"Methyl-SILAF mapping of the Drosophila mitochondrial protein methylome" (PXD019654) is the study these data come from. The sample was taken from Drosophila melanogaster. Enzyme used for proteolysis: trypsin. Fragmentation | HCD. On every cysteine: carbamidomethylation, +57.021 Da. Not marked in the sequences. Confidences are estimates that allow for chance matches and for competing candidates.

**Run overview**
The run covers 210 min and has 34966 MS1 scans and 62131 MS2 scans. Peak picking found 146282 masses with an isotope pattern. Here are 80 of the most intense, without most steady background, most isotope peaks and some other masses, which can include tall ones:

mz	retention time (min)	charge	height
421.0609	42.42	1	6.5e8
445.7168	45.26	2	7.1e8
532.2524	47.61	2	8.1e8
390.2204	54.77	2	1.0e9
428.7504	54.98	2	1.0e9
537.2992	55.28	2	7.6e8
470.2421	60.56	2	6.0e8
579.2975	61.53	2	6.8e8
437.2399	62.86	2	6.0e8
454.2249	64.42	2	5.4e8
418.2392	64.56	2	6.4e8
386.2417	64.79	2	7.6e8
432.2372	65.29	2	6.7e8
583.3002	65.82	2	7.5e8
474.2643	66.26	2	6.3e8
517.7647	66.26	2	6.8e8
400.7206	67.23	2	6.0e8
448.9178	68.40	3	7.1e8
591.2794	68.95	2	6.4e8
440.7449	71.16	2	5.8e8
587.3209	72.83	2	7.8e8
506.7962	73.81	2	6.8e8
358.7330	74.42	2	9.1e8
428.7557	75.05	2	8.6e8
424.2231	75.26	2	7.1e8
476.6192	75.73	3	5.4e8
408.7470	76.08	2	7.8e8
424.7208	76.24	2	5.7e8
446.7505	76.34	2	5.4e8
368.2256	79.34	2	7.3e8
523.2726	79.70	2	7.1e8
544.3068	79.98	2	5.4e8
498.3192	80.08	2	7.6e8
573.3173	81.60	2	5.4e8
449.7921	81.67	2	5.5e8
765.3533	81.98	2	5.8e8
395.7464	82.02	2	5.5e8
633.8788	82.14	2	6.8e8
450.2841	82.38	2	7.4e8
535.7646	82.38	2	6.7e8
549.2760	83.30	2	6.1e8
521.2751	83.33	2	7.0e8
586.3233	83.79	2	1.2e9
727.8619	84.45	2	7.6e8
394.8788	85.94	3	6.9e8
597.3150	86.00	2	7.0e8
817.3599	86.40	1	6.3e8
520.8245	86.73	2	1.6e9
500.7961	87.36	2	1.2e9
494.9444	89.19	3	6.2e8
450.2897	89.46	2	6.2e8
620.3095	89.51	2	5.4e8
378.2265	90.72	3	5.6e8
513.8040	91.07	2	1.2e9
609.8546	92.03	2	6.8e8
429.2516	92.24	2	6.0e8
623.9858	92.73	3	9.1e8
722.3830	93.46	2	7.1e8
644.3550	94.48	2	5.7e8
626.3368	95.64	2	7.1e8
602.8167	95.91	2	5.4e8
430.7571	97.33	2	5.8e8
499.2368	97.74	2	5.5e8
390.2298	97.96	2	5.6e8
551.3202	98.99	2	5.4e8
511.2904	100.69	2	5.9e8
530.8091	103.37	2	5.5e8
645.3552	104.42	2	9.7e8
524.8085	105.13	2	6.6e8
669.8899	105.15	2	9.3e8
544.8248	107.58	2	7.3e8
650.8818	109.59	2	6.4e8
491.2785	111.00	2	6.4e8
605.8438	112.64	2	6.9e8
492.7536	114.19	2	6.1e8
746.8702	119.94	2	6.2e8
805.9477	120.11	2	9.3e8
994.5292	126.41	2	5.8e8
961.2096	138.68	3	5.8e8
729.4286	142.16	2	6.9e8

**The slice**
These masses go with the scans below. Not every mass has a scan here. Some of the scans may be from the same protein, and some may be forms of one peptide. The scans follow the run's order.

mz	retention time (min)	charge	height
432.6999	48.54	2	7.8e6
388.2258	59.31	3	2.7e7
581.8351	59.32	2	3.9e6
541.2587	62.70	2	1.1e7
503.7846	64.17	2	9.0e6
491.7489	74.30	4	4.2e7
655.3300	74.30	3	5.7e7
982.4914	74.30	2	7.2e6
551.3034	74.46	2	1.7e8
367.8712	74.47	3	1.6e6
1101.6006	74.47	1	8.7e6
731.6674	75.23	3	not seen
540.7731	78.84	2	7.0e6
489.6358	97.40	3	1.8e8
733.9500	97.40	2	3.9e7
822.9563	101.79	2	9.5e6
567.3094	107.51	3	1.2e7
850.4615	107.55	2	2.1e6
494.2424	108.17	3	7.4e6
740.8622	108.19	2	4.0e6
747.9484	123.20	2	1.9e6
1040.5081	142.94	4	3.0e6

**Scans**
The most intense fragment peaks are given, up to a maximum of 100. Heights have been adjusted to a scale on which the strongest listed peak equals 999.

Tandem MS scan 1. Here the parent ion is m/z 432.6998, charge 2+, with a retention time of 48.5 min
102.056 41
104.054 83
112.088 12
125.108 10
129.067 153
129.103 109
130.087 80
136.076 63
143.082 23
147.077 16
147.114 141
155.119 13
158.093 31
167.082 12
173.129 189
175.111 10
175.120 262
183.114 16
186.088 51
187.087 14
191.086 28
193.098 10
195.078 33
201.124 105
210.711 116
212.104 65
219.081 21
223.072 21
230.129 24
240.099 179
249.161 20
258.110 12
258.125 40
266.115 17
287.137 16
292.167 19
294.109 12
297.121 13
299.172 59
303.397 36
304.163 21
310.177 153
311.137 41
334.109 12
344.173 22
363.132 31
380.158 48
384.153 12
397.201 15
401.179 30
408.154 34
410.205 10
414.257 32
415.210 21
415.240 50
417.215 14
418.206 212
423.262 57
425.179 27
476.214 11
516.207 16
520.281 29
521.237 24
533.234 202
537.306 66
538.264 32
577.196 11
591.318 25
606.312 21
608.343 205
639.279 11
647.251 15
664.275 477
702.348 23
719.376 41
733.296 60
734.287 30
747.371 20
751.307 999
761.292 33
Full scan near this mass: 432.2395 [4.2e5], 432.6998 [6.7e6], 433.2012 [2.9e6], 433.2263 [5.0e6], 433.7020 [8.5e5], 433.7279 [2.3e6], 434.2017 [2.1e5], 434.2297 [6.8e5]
Fragment ions: y1 +R at 175.12, y2 +E at 304.16, y3 +N at 418.21, y4 +D at 533.23, y5 +M at 664.28, y6 +S at 751.31, b2 +IS at 201.12, y1-NH3 at 158.09, y2-NH3 at 287.14, y3-NH3 at 401.18, y4-NH3 at 516.21, y5-NH3 at 647.25, y6-H2O at 733.30, y6-NH3 at 734.29, b2-H2O at 183.11, a2 at 173.13, SM-CO internal at 191.09, SM internal at 219.08, SMD internal at 334.11, imm E at 102.06, imm M at 104.05, imm R-NH3 at 112.09
Proposed peptide: ISMDNER [almost certain, 99%]

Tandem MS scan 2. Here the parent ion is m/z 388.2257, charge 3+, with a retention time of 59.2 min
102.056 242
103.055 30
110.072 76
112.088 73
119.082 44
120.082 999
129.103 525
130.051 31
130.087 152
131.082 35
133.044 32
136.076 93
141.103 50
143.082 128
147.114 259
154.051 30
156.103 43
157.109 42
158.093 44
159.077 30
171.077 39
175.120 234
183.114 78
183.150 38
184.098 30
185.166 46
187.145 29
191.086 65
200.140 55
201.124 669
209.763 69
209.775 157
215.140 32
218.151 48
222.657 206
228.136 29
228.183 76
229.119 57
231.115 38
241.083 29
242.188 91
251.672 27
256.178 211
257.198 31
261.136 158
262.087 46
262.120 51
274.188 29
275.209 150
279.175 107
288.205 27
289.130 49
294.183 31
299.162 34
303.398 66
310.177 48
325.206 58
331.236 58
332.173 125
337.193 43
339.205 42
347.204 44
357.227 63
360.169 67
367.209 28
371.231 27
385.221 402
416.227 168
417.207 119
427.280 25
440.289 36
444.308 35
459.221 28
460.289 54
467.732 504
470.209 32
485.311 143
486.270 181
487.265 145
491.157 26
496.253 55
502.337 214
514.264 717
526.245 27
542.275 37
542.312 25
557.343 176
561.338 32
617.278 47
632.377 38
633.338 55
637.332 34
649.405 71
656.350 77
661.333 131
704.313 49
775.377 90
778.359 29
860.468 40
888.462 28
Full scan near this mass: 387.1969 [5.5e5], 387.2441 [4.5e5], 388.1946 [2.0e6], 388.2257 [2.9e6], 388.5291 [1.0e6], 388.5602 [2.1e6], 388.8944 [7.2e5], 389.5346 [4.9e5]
Fragment ions: y1 +K at 147.11, y2 +K at 275.21, y4 +NL at 502.34, y4²⁺ at 251.67, y5 +F at 649.41, y5²⁺ at 325.21, b2 +RV at 256.18, b3 +E at 385.22, b4 +E at 514.26, b5 +F at 661.33, b6 +N at 775.38, b7 +L at 888.46, y1-H2O at 129.10, y1-NH3 at 130.09, y2-H2O at 257.20, y4-NH3 at 485.31, y5-NH3 at 632.38, b3-H2O at 367.21, b4-H2O at 496.25, a2 at 228.18, a3 at 357.23, a4 at 486.27, a5 at 633.34, a7 at 860.47, imm E at 102.06, imm R-NH3 at 112.09, imm F at 120.08
Proposed peptide: RVEEFNLKK [almost certain, 99%]

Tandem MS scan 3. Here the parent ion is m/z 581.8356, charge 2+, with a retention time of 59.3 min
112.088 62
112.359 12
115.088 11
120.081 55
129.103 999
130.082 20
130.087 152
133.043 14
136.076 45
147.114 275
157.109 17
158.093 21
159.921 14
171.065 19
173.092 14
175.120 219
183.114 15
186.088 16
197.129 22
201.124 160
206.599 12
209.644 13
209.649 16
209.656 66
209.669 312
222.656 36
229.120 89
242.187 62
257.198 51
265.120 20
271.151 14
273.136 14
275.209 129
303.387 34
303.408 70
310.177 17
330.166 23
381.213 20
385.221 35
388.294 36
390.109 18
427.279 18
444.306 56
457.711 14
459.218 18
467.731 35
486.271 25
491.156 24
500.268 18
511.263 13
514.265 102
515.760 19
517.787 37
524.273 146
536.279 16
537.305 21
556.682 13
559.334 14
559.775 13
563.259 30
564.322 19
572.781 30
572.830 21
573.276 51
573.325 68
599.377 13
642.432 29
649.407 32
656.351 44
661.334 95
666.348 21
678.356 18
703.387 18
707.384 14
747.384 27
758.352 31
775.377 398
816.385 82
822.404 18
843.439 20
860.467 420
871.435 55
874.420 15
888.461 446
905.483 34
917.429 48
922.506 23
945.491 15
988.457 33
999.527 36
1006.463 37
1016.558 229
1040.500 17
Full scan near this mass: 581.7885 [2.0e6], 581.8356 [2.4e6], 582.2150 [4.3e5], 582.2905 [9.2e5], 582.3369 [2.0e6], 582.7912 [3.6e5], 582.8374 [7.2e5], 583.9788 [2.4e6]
Same neutral mass as scan 2, at another charge and at about the same time. Recurring here: scan 2's b3, b4, b5, b6, b7, y1, y2 and y5.
Fragment ions: y1 +K at 147.11, y2 +K at 275.21, y3 +L at 388.29, y5 +FN at 649.41, b3 +RVE at 385.22, b4 +E at 514.27, b5 +F at 661.33, b6 +N at 775.38, b7 +L at 888.46, b8 +K at 1016.56, y1-H2O at 129.10, y1-NH3 at 130.09, y2-H2O at 257.20, y6-NH3²⁺ at 381.21, b6-NH3 at 758.35, b7-NH3 at 871.44, b8-NH3 at 999.53, b8-NH3²⁺ at 500.27, a4 at 486.27, a6 at 747.38, a7 at 860.47, precursor-H2O²⁺ at 572.83, precursor-NH3²⁺ at 573.33, imm R-NH3 at 112.09, imm F at 120.08
Proposed peptide: RVEEFNLKK [almost certain, 99%]

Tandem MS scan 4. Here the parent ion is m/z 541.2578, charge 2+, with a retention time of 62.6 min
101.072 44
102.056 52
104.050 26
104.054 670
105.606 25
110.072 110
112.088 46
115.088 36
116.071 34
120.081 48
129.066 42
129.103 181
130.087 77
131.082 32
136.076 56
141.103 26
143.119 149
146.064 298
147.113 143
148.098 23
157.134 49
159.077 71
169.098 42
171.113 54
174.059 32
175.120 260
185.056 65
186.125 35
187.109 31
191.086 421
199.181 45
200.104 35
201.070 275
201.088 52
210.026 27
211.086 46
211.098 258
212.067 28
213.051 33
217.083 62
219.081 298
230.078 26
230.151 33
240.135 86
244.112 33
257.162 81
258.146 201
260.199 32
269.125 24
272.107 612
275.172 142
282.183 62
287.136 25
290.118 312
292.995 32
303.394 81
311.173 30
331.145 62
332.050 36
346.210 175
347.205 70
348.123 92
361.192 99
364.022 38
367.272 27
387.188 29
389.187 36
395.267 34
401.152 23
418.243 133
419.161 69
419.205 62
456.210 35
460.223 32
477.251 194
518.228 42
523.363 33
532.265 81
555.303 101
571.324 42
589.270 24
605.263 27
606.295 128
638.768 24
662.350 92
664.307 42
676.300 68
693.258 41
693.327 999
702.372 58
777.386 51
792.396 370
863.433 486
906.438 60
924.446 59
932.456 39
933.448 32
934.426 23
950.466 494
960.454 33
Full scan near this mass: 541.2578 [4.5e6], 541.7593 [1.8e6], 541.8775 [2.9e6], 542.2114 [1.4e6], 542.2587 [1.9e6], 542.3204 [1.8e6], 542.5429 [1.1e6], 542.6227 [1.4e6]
Fragment ions: y1 +K at 147.11, y2 +Q at 275.17, y3 +A at 346.21, y4 +M at 477.25, y5 +E at 606.30, y6 +S at 693.33, y7 +V at 792.40, y8 +A at 863.43, y9 +S at 950.47, b2 +MS at 219.08, b3 +A at 290.12, b4 +V at 389.19, b6 +SE at 605.26, y1-H2O at 129.10, y1-NH3 at 130.09, y2-H2O at 257.16, y2-NH3 at 258.15, y4-NH3 at 460.22, y5-NH3 at 589.27, y6-NH3 at 676.30, y9-H2O at 932.46, y9-NH3 at 933.45, b2-H2O at 201.07, b3-H2O at 272.11, a2 at 191.09, a4 at 361.19, SA-CO internal at 131.08, AV-CO internal at 143.12, SA internal at 159.08, VS-H2O internal at 169.10, AV internal at 171.11, VS internal at 187.11, AQ internal at 200.10, SE internal at 217.08, MAQ internal at 331.15, SEM internal at 348.12, AVSE internal at 387.19, SEMA internal at 419.16, imm Q at 101.07, imm E at 102.06, imm M at 104.05
Proposed peptide: MSAVSEMAQK [almost certain, 99%]

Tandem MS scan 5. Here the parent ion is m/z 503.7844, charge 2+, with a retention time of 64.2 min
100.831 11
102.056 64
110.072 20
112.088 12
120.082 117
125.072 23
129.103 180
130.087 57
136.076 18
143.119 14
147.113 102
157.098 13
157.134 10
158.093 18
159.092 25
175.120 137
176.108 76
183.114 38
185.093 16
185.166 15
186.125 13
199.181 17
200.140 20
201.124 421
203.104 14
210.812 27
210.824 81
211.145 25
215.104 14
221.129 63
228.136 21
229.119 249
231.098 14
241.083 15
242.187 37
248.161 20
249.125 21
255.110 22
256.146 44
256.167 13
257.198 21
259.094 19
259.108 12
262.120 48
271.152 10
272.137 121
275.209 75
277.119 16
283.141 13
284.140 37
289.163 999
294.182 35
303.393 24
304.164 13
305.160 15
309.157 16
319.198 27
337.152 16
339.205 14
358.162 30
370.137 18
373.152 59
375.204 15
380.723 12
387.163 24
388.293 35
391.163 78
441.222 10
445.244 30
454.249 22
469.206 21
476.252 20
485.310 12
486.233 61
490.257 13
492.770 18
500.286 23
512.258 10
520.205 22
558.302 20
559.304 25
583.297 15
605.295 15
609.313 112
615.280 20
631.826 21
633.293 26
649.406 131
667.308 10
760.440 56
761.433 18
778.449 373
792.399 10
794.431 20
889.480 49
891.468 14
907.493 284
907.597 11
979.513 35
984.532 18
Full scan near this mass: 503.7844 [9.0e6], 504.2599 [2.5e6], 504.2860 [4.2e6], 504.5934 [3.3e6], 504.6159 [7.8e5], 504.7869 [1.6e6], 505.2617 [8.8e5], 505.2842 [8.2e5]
Relative to scan 2, the neutral mass is about 156.10 Da lighter. Recurring here: scan 2's y1, y2 and y5. Moved by the same mass: that scan's b3 to 229.12 (b2 here), b4 to 358.16 (b3 here).
Fragment ions: y1 +K at 147.11, y2 +K at 275.21, y3 +L at 388.29, y5 +FN at 649.41, y6 +E at 778.45, y7 +E at 907.49, y7²⁺ at 454.25, b2 +VE at 229.12, b3 +E at 358.16, y1-H2O at 129.10, y1-NH3 at 130.09, y2-H2O at 257.20, y4-NH3 at 485.31, y6-H2O at 760.44, y6-H2O²⁺ at 380.72, y7-H2O at 889.48, y7-H2O²⁺ at 445.24, a2 at 201.12, EFN-H2O internal at 373.15, FNL internal at 375.20, EFN internal at 391.16, EEFN internal at 520.21, imm E at 102.06, imm F at 120.08
Proposed peptide: VEEFNLKK [almost certain, 99%]

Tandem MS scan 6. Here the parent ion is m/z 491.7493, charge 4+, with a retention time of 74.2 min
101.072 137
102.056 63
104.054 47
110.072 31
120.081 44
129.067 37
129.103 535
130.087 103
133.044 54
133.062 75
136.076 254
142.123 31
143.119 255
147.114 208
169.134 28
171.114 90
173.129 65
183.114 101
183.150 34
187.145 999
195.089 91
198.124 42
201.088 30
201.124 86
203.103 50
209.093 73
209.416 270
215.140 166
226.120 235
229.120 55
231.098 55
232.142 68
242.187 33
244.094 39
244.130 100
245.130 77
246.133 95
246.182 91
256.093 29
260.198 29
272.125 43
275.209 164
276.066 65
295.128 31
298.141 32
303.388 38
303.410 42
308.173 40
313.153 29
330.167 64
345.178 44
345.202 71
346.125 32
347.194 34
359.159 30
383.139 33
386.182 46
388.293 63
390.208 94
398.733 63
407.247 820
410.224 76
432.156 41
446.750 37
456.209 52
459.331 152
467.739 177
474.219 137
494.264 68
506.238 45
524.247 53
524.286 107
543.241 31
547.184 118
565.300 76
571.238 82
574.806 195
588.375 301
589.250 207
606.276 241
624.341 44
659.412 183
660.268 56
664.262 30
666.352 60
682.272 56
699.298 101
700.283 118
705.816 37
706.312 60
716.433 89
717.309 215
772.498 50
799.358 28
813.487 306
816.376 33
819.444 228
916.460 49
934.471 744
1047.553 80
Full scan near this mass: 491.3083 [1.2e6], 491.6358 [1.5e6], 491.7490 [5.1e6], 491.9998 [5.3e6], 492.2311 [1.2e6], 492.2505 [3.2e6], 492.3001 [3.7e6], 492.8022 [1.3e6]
Fragment ions: y1 +K at 147.11, y2 +K at 275.21, y3 +I at 388.29, y4 +A at 459.33, y5 +E at 588.38, y6 +A at 659.41, y7 +C at 819.44, y7²⁺ at 410.22, y8 +D at 934.47, y8²⁺ at 467.74, y9 +I at 1047.55, y9²⁺ at 524.29, y10²⁺ +T at 574.81, y11²⁺ +V at 624.34, b2 +DK at 244.13, b3 +T at 345.18, b4 +E at 474.22, b5 +D at 589.25, b5²⁺ at 295.13, b6 +Q at 717.31, b6²⁺ at 359.16, b7 +V at 816.38, y1-H2O at 129.10, y1-NH3 at 130.09, y8-H2O at 916.46, b2-H2O at 226.12, b4-H2O at 456.21, b5-H2O at 571.24, b6-H2O at 699.30, b6-NH3 at 700.28, b7-NH3 at 799.36, AEA internal at 272.13, TID internal at 330.17, TED internal at 346.13, CAEA internal at 432.16, imm Q at 101.07, imm E at 102.06, imm C(cam) at 133.04
Proposed peptide: DKTEDQVTIDCAEAIKK [almost certain, 99%]

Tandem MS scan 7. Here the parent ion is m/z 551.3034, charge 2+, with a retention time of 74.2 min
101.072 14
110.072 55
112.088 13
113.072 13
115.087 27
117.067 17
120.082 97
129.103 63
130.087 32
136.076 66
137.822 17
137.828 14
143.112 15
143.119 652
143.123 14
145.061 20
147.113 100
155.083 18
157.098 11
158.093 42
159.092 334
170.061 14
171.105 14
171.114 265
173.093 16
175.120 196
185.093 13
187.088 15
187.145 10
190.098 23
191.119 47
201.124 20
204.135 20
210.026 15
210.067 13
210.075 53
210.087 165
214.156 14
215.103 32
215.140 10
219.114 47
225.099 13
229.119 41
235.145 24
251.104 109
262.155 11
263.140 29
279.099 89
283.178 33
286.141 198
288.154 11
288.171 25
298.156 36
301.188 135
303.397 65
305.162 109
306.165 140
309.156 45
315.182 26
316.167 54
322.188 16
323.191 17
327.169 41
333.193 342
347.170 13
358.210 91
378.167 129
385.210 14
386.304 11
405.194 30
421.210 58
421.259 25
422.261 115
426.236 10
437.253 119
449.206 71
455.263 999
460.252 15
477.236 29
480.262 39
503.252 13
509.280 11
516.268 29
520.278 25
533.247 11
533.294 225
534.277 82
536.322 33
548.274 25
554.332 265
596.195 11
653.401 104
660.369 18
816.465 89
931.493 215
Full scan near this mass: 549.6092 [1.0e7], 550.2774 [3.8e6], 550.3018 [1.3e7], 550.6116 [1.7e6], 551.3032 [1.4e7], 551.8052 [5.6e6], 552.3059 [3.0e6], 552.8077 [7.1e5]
Fragment ions: y1 +K at 147.11, y2 +G at 204.14, y3 +P at 301.19, y4 +G at 358.21, y5 +P at 455.26, y6 +V at 554.33, y7 +V at 653.40, y8 +Y at 816.47, y9 +D at 931.49, b2 +AV at 171.11, b3 +D at 286.14, b4 +Y at 449.21, b5 +V at 548.27, y1-H2O at 129.10, y1-NH3 at 130.09, y3-H2O at 283.18, a2 at 143.12, a4 at 421.21, a5 at 520.28, PG internal at 155.08, VD internal at 215.10, YV-CO internal at 235.15, DY-CO internal at 251.10, YV internal at 263.14, DY internal at 279.10, PGPG internal at 309.16, VDY internal at 378.17, VDYV internal at 477.24, imm Y at 136.08
Proposed peptide: AVDYVVPGPGK [almost certain, 99%]

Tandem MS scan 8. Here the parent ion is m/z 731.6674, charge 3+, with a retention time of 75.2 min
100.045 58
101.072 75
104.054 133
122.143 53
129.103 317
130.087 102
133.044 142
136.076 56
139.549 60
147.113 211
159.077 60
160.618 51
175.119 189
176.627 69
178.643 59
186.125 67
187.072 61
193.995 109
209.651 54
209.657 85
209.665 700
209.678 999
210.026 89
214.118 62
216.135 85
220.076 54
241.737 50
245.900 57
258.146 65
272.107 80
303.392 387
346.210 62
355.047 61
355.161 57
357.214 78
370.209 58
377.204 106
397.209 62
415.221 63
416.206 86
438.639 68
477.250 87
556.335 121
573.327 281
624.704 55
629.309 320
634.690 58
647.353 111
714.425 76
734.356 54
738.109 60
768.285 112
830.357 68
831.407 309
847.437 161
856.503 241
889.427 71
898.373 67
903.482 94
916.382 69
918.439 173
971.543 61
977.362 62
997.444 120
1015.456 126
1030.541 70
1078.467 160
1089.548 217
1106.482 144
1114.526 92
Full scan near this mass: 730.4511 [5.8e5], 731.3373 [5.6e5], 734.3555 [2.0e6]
Fragment ions: y1 +K at 147.11, y3 +AQ at 346.21, y4 +M at 477.25, y6 +EQ at 734.36, y7 +P at 831.41, y7²⁺ at 416.21, y8 +S at 918.44, y9 +C at 1078.47, b9 at 916.38, b10 +V at 1015.46, b11 +V at 1114.53, y1-H2O at 129.10, y1-NH3 at 130.09, y2-NH3 at 258.15, b3-H2O at 272.11, b9-H2O at 898.37, b10-H2O at 997.44, PEQ internal at 355.16, imm Q at 101.07, imm M at 104.05, imm C(cam) at 133.04
Proposed peptide: MSAVSEHSSVVCSPEQMAQK as its M+1 isotope [highly likely, 90%]

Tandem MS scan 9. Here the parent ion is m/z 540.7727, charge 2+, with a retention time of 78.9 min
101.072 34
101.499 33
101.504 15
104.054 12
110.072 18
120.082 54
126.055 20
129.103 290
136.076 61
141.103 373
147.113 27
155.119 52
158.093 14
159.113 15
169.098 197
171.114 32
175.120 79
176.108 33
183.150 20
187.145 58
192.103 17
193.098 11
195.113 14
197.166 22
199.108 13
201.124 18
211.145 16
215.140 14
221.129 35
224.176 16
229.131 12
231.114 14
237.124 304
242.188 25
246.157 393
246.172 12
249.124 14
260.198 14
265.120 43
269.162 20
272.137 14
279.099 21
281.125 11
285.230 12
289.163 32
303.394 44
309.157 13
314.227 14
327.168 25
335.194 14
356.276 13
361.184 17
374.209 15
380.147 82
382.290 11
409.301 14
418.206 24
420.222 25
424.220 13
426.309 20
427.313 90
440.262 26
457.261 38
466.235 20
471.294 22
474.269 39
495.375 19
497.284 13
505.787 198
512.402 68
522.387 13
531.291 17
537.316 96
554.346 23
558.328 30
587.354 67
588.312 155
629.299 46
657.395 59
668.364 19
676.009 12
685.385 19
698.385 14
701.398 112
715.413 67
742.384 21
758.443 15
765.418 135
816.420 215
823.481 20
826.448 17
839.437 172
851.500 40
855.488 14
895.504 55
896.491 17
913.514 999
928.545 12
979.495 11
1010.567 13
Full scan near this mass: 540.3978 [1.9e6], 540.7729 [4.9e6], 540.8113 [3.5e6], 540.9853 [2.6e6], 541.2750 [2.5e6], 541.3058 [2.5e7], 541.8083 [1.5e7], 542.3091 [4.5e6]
Fragment ions: y1 +R at 175.12, y2 +N at 289.16, y3 +E at 418.21, y4 +I at 531.29, y5 +G at 588.31, y6 +L at 701.40, y7 +D at 816.42, y8 +Y at 979.50, b2 +TY at 265.12, b3 +D at 380.15, y1-NH3 at 158.09, y2-NH3 at 272.14, a2 at 237.12, imm Y at 136.08
Proposed peptide: TYDLGIENR [almost certain, 99%]

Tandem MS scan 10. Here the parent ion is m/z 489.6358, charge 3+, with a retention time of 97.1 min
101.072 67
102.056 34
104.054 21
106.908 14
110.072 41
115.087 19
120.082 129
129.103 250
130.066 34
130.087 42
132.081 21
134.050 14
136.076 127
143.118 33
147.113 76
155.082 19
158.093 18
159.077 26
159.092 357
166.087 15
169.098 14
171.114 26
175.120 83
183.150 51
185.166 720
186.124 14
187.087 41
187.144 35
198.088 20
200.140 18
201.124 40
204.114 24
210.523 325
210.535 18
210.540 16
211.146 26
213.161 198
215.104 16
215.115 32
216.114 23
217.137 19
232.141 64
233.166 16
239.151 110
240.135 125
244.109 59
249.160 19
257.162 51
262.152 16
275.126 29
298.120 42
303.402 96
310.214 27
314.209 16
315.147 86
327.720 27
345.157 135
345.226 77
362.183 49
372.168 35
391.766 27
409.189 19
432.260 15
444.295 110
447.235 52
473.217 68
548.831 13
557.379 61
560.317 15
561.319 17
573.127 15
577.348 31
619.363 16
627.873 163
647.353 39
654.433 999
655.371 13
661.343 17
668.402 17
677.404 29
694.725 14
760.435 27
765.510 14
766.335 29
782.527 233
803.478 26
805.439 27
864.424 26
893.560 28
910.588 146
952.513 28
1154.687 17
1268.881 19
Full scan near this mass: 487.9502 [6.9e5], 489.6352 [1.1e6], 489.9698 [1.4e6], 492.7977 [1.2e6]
Fragment ions: y1 +R at 175.12, y2 +G at 232.14, y3 +I at 345.23, y4 +V at 444.30, y5 +I at 557.38, y6 +P at 654.43, y6²⁺ at 327.72, y7 +K at 782.53, y7²⁺ at 391.77, y8 +Q at 910.59, y10²⁺ +GW at 577.35, y11²⁺ +T at 627.87, y12²⁺ +V at 677.40, b2 +LV at 213.16, b3 +T at 314.21, y1-NH3 at 158.09, y2-NH3 at 215.12, y8-NH3 at 893.56, y11-NH3²⁺ at 619.36, y12-H2O²⁺ at 668.40, a2 at 185.17, IG-CO internal at 143.12, TG internal at 159.08, IG internal at 171.11, PI-CO internal at 183.15, VT internal at 201.12, PI internal at 211.15, GW-CO internal at 216.11, GW internal at 244.11, QK internal at 257.16, PIV internal at 310.21, WQ internal at 315.15, TGW internal at 345.16, GWQ internal at 372.17, TGWQ internal at 473.22, imm Q at 101.07, imm W at 159.09
Proposed peptide: LVTGWQKPIVIGR [almost certain, 99%]

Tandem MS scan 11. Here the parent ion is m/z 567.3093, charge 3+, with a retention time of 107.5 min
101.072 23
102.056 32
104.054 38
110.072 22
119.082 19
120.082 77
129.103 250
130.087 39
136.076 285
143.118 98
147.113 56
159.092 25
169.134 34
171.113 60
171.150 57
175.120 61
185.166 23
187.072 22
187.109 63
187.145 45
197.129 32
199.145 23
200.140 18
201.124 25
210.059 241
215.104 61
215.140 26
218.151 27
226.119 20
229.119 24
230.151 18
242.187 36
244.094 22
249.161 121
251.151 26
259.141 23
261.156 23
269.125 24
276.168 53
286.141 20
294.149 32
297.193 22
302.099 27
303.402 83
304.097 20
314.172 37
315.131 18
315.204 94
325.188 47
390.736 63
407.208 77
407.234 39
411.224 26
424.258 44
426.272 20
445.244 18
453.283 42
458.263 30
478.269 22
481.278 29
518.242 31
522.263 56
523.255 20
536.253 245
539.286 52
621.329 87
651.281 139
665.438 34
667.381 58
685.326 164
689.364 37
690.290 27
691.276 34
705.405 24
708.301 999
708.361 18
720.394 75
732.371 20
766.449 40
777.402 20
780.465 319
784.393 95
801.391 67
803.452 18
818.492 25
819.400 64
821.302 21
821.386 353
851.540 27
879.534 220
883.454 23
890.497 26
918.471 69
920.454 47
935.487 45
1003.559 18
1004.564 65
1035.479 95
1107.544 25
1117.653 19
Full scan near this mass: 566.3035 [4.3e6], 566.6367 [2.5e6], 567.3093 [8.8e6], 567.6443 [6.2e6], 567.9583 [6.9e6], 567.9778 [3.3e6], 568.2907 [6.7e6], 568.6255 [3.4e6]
Fragment ions: y1 +R at 175.12, y2 +T at 276.17, y3 +M at 407.21, y4 +E at 536.25, y5 +D at 651.28, y6 +G at 708.30, y7 +L at 821.39, y8 +V at 920.45, y9 +D at 1035.48, y9²⁺ at 518.24, b2 +IK at 242.19, b7 at 665.44, b8 +D at 780.47, b8²⁺ at 390.74, b9 +V at 879.53, y2-NH3 at 259.14, y6-H2O at 690.29, y6-NH3 at 691.28, a9 at 851.54, LG-CO internal at 143.12, PV-CO internal at 169.13, LG internal at 171.11, VV-CO internal at 171.15, VD-CO internal at 187.11, PV internal at 197.13, VV internal at 199.15, KA internal at 200.14, VD internal at 215.10, AGP internal at 226.12, LGD internal at 286.14, GDE internal at 302.10, VVD internal at 314.17, AGPV internal at 325.19, PVVD internal at 411.22, imm E at 102.06, imm M at 104.05
Proposed peptide: IKAGPVVDVLGDEMTR [almost certain, 99%]

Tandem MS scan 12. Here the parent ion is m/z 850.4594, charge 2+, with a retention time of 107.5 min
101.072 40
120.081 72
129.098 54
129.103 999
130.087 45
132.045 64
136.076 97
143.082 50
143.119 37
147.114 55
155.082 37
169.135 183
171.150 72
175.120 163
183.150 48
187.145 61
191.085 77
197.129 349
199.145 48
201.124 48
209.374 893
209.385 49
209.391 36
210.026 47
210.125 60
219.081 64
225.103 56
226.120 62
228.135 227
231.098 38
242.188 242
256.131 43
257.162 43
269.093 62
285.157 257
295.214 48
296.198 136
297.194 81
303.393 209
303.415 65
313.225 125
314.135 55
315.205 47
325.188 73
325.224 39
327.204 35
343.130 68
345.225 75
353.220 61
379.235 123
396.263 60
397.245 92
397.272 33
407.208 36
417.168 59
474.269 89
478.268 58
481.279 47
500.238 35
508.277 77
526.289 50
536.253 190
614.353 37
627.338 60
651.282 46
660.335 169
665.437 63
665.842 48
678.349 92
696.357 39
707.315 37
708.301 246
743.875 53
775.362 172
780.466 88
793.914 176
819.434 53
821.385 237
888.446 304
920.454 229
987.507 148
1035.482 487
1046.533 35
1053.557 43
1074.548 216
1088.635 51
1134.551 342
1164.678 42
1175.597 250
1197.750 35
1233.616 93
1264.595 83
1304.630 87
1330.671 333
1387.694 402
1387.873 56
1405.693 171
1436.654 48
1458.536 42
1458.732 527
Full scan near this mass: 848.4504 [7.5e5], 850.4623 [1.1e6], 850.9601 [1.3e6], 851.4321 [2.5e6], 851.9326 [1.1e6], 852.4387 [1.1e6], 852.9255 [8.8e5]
The same neutral mass as scan 11, at another charge and at about the same time. The peaks in common include that scan's y1, y3, y4, y5, y6, y7, y8 and y9.
Fragment ions: y1 +R at 175.12, y3 +MT at 407.21, y4 +E at 536.25, y5 +D at 651.28, y6 +G at 708.30, y7 +L at 821.39, y8 +V at 920.45, y9 +D at 1035.48, y10 +V at 1134.55, y11 +V at 1233.62, y12 +P at 1330.67, y12²⁺ at 665.84, y13 +G at 1387.69, y14 +A at 1458.73, y15²⁺ +K at 793.91, b2 +IK at 242.19, b3 +A at 313.23, b7 at 665.44, b8 +D at 780.47, b12 at 1164.68, b3-H2O at 295.21, b3-NH3 at 296.20, b4-NH3 at 353.22, AGP internal at 226.12, KAG internal at 257.16, AGPV internal at 325.19
Proposed peptide: IKAGPVVDVLGDEMTR [almost certain, 99%]

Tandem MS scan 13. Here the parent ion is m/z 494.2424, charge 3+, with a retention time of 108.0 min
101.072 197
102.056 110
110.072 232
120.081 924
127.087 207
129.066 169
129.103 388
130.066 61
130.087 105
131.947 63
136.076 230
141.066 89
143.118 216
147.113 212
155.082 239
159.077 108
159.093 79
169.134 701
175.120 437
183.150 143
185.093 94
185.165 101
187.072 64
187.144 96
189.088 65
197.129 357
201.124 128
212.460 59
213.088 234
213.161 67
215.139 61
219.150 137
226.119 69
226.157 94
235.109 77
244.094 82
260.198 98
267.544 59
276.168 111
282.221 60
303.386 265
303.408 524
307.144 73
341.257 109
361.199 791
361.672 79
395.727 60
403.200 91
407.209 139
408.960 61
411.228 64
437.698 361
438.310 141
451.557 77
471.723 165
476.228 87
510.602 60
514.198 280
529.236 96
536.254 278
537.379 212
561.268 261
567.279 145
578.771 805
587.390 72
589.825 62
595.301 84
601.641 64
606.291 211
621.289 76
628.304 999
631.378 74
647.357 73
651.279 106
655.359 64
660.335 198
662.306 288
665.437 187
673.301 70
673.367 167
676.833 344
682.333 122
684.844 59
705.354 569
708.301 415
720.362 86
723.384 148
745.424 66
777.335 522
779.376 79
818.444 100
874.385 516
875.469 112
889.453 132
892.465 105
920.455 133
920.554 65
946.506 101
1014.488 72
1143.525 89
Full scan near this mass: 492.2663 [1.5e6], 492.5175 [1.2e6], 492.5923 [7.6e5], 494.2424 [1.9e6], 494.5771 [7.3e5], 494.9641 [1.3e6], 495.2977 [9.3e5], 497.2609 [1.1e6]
Compared with scan 12, this peptide measures about 219.20 Da lighter. The peaks in common include that scan's y1, y3, y4, y5, y6 and y8. Moved by the same mass: that scan's b8 to 561.27 (b6 here).
Fragment ions: y1 +R at 175.12, y2 +T at 276.17, y3 +M at 407.21, y4 +E at 536.25, y5 +D at 651.28, y6 +G at 708.30, y8 +VL at 920.46, y9²⁺ +D(na) at 529.24, y10²⁺ +V at 578.77, y11²⁺ +V at 628.30, y12²⁺ +P at 676.83, y12³⁺ at 451.56, b2 +AG at 129.07, b3 +P at 226.12, b6 +VVD(na) at 561.27, b7 +V at 660.34, a2 at 101.07, imm E at 102.06
Proposed peptide: AGPVVDVLGDEMTR, carrying a sodium ion in place of a proton (+21.982 Da) at an undetermined site [highly likely, 90%]

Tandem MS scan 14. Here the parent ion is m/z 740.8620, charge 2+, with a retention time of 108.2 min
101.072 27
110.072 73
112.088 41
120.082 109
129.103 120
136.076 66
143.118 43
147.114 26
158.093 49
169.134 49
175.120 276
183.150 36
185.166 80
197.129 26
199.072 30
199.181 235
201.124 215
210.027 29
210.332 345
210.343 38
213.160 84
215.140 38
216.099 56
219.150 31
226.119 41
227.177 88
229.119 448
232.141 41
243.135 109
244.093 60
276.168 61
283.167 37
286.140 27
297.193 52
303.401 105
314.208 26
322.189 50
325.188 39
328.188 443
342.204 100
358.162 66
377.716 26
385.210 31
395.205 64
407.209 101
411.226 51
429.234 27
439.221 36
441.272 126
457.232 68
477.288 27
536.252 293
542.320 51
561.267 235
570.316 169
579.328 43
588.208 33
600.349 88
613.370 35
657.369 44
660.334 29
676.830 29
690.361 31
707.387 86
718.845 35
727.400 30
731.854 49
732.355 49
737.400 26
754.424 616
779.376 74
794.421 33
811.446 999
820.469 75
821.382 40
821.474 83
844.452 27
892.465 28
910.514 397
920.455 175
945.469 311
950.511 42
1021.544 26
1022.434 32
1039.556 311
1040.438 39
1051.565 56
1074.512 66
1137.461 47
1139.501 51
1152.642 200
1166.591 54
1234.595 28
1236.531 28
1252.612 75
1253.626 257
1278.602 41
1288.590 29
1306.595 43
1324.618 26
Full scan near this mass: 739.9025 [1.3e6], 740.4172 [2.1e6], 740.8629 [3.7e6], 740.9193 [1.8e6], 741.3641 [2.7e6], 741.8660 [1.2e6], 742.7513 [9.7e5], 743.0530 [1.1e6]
Same neutral mass as scan 13, in a different charge state and at about the same time. Shared peaks include that scan's b6, b7, y1, y2, y3, y4, y8 and y12²⁺.
Fragment ions: y1 +R at 175.12, y2 +T at 276.17, y3 +M at 407.21, y4 +E at 536.25, y7 +LGD at 821.38, y8 +V at 920.46, y12²⁺ at 676.83, b3 +AGP at 226.12, b4 +V at 325.19, b6 +VD(na) at 561.27, b7 +V at 660.33, b10 +LGD at 945.47, b11 +E at 1074.51, b13 +MT at 1306.60, y1-NH3 at 158.09, y9-NH3 at 1040.44, y10-NH3 at 1139.50, b13-H2O at 1288.59, a2 at 101.07, a4 at 297.19, a13 at 1278.60, precursor-H2O²⁺ at 731.85, LGD internal at 286.14, VLGD internal at 385.21, imm R-NH3 at 112.09, precursor-H2O²⁺+i at 732.36
Proposed peptide: AGPVVDVLGDEMTR and a sodium ion in place of a proton (+21.982 Da), position not fixed by the fragments [highly likely, 90%]

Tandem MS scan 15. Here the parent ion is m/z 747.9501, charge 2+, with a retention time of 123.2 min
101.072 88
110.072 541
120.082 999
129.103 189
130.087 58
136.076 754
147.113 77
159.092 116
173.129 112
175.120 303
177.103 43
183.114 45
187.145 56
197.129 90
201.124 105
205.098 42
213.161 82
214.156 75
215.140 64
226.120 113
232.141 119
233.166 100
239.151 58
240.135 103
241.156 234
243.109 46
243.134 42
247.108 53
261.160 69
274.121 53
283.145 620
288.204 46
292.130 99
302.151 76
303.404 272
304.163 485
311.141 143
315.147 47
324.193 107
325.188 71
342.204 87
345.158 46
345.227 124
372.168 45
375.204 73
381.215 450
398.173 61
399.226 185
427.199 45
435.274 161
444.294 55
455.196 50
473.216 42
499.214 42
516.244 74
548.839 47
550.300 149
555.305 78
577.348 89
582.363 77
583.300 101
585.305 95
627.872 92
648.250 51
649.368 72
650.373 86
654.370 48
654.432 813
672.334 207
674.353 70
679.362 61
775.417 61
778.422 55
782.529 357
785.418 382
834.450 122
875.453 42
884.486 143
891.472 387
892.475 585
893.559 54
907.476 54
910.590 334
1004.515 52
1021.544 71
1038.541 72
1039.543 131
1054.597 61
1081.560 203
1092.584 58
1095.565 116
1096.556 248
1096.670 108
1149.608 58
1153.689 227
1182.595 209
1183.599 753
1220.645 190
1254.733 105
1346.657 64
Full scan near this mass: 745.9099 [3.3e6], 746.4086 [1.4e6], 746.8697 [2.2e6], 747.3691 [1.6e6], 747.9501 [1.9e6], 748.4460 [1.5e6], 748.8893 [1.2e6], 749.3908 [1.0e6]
Against scan 10, the neutral mass is about 28.00 Da heavier. Shared peaks include scan 10's y2, y3, y4, y6, y7, y8, y10²⁺ and y11²⁺. Shifted by that mass: scan 10's b2 to 241.16, b3 to 342.20.
Fragment ions: y1 +R at 175.12, y2 +G at 232.14, y3 +I at 345.23, y4 +V at 444.29, y6 +PI at 654.43, y7 +K at 782.53, y8 +Q at 910.59, y9 +W at 1096.67, y9²⁺ at 548.84, y10 +G at 1153.69, y10²⁺ at 577.35, y11 +T at 1254.73, y11²⁺ at 627.87, b2 +(fo)-LV at 241.16, b3 +T at 342.20, b4 +G at 399.23, b5 +W at 585.31, y8-NH3 at 893.56, b3-H2O at 324.19, b4-H2O at 381.22, a2 at 213.16, TGW internal at 345.16, GWQ internal at 372.17, TGWQ internal at 473.22, imm Q at 101.07, imm W at 159.09
Proposed peptide: (fo)-LVTGWQKPIVIGR [highly likely, 85%]; something unlisted [less likely, 15%]

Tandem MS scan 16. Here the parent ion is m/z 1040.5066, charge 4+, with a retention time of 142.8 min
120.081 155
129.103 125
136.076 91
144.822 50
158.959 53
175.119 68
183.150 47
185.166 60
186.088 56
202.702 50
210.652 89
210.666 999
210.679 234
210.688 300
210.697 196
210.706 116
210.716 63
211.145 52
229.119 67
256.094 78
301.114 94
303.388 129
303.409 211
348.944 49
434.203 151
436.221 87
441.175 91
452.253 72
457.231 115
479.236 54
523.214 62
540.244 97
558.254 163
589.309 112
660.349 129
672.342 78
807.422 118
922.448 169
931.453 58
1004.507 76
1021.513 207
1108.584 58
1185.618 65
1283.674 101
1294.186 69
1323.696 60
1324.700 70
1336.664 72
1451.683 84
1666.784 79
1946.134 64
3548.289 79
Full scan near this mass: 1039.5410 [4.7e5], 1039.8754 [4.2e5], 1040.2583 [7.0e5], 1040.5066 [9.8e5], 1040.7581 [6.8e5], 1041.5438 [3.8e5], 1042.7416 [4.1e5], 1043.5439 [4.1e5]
Fragment ions: y4 at 452.25, y5 +H at 589.31, y6 +A at 660.35, y7 +F at 807.42, y8 +D at 922.45, y9 +V at 1021.51, y12 +DSI at 1336.66, y13 +D at 1451.68, y15 +NT at 1666.78, b6 at 558.25, y1-H2O at 129.10, b3-H2O at 256.09, b5-H2O at 441.18, b6-H2O at 540.24, DGQ internal at 301.11, VIDE internal at 457.23, imm F at 120.08
Proposed peptide: GTDGQVIDEVINDFKGPGIALGM(ox)FNTDDSIVDFAHASFK as its M+2 isotope [more likely than not, 70%]; GTDGQVIDEVINDFKGP(ox)GIALGMFNTDDSIVDFAHASFK as its M+2 isotope [less likely, 10%]; GTDGQVIDEVIN(deam)DFKGPGIALGM(ox)FNTDDSIVDFAHASFK as its M+1 isotope [less likely, 10%]

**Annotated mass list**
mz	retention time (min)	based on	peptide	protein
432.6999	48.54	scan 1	ISMDNER	Idh
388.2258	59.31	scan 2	RVEEFNLKK	Idh
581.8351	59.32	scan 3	RVEEFNLKK	Idh
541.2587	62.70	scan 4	MSAVSEMAQK	a variant or close relative of Idh
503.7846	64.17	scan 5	VEEFNLKK	Idh
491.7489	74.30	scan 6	DKTEDQVTIDCAEAIKK	Idh
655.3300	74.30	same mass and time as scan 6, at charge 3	DKTEDQVTIDCAEAIKK	Idh
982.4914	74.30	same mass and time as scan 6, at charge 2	DKTEDQVTIDCAEAIKK	Idh
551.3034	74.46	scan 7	AVDYVVPGPGK	Idh
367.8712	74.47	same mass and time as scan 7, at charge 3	AVDYVVPGPGK	Idh
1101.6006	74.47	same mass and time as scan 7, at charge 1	AVDYVVPGPGK	Idh
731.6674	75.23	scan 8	MSAVSEHSSVVCSPEQMAQK as its M+1 isotope	Idh
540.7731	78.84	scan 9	TYDLGIENR	Idh
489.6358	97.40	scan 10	LVTGWQKPIVIGR	Idh
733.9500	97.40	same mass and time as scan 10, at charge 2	LVTGWQKPIVIGR	Idh
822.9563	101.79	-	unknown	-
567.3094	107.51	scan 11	IKAGPVVDVLGDEMTR	Idh
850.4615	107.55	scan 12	IKAGPVVDVLGDEMTR	Idh
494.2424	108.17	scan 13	AGPVVDVLGDEMTR plus a sodium ion in place of a proton (+21.982 Da), site not determined	Idh
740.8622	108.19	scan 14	AGPVVDVLGDEMTR + a sodium ion in place of a proton (+21.982 Da) (site open)	Idh
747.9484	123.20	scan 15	(fo)-LVTGWQKPIVIGR	Idh
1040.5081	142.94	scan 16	GTDGQVIDEVINDFKGPGIALGM(ox)FNTDDSIVDFAHASFK as its M+2 isotope (modification uncertain)	Idh

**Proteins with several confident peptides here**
- Scans 1, 2, 3, 4, 5, 6, 7, 8, 9, 10, 11, 12, 13, 14, 15 and 16: 12 peptides of Isocitrate dehydrogenase [NADP] (Idh, B7Z0E0) or of its close relatives.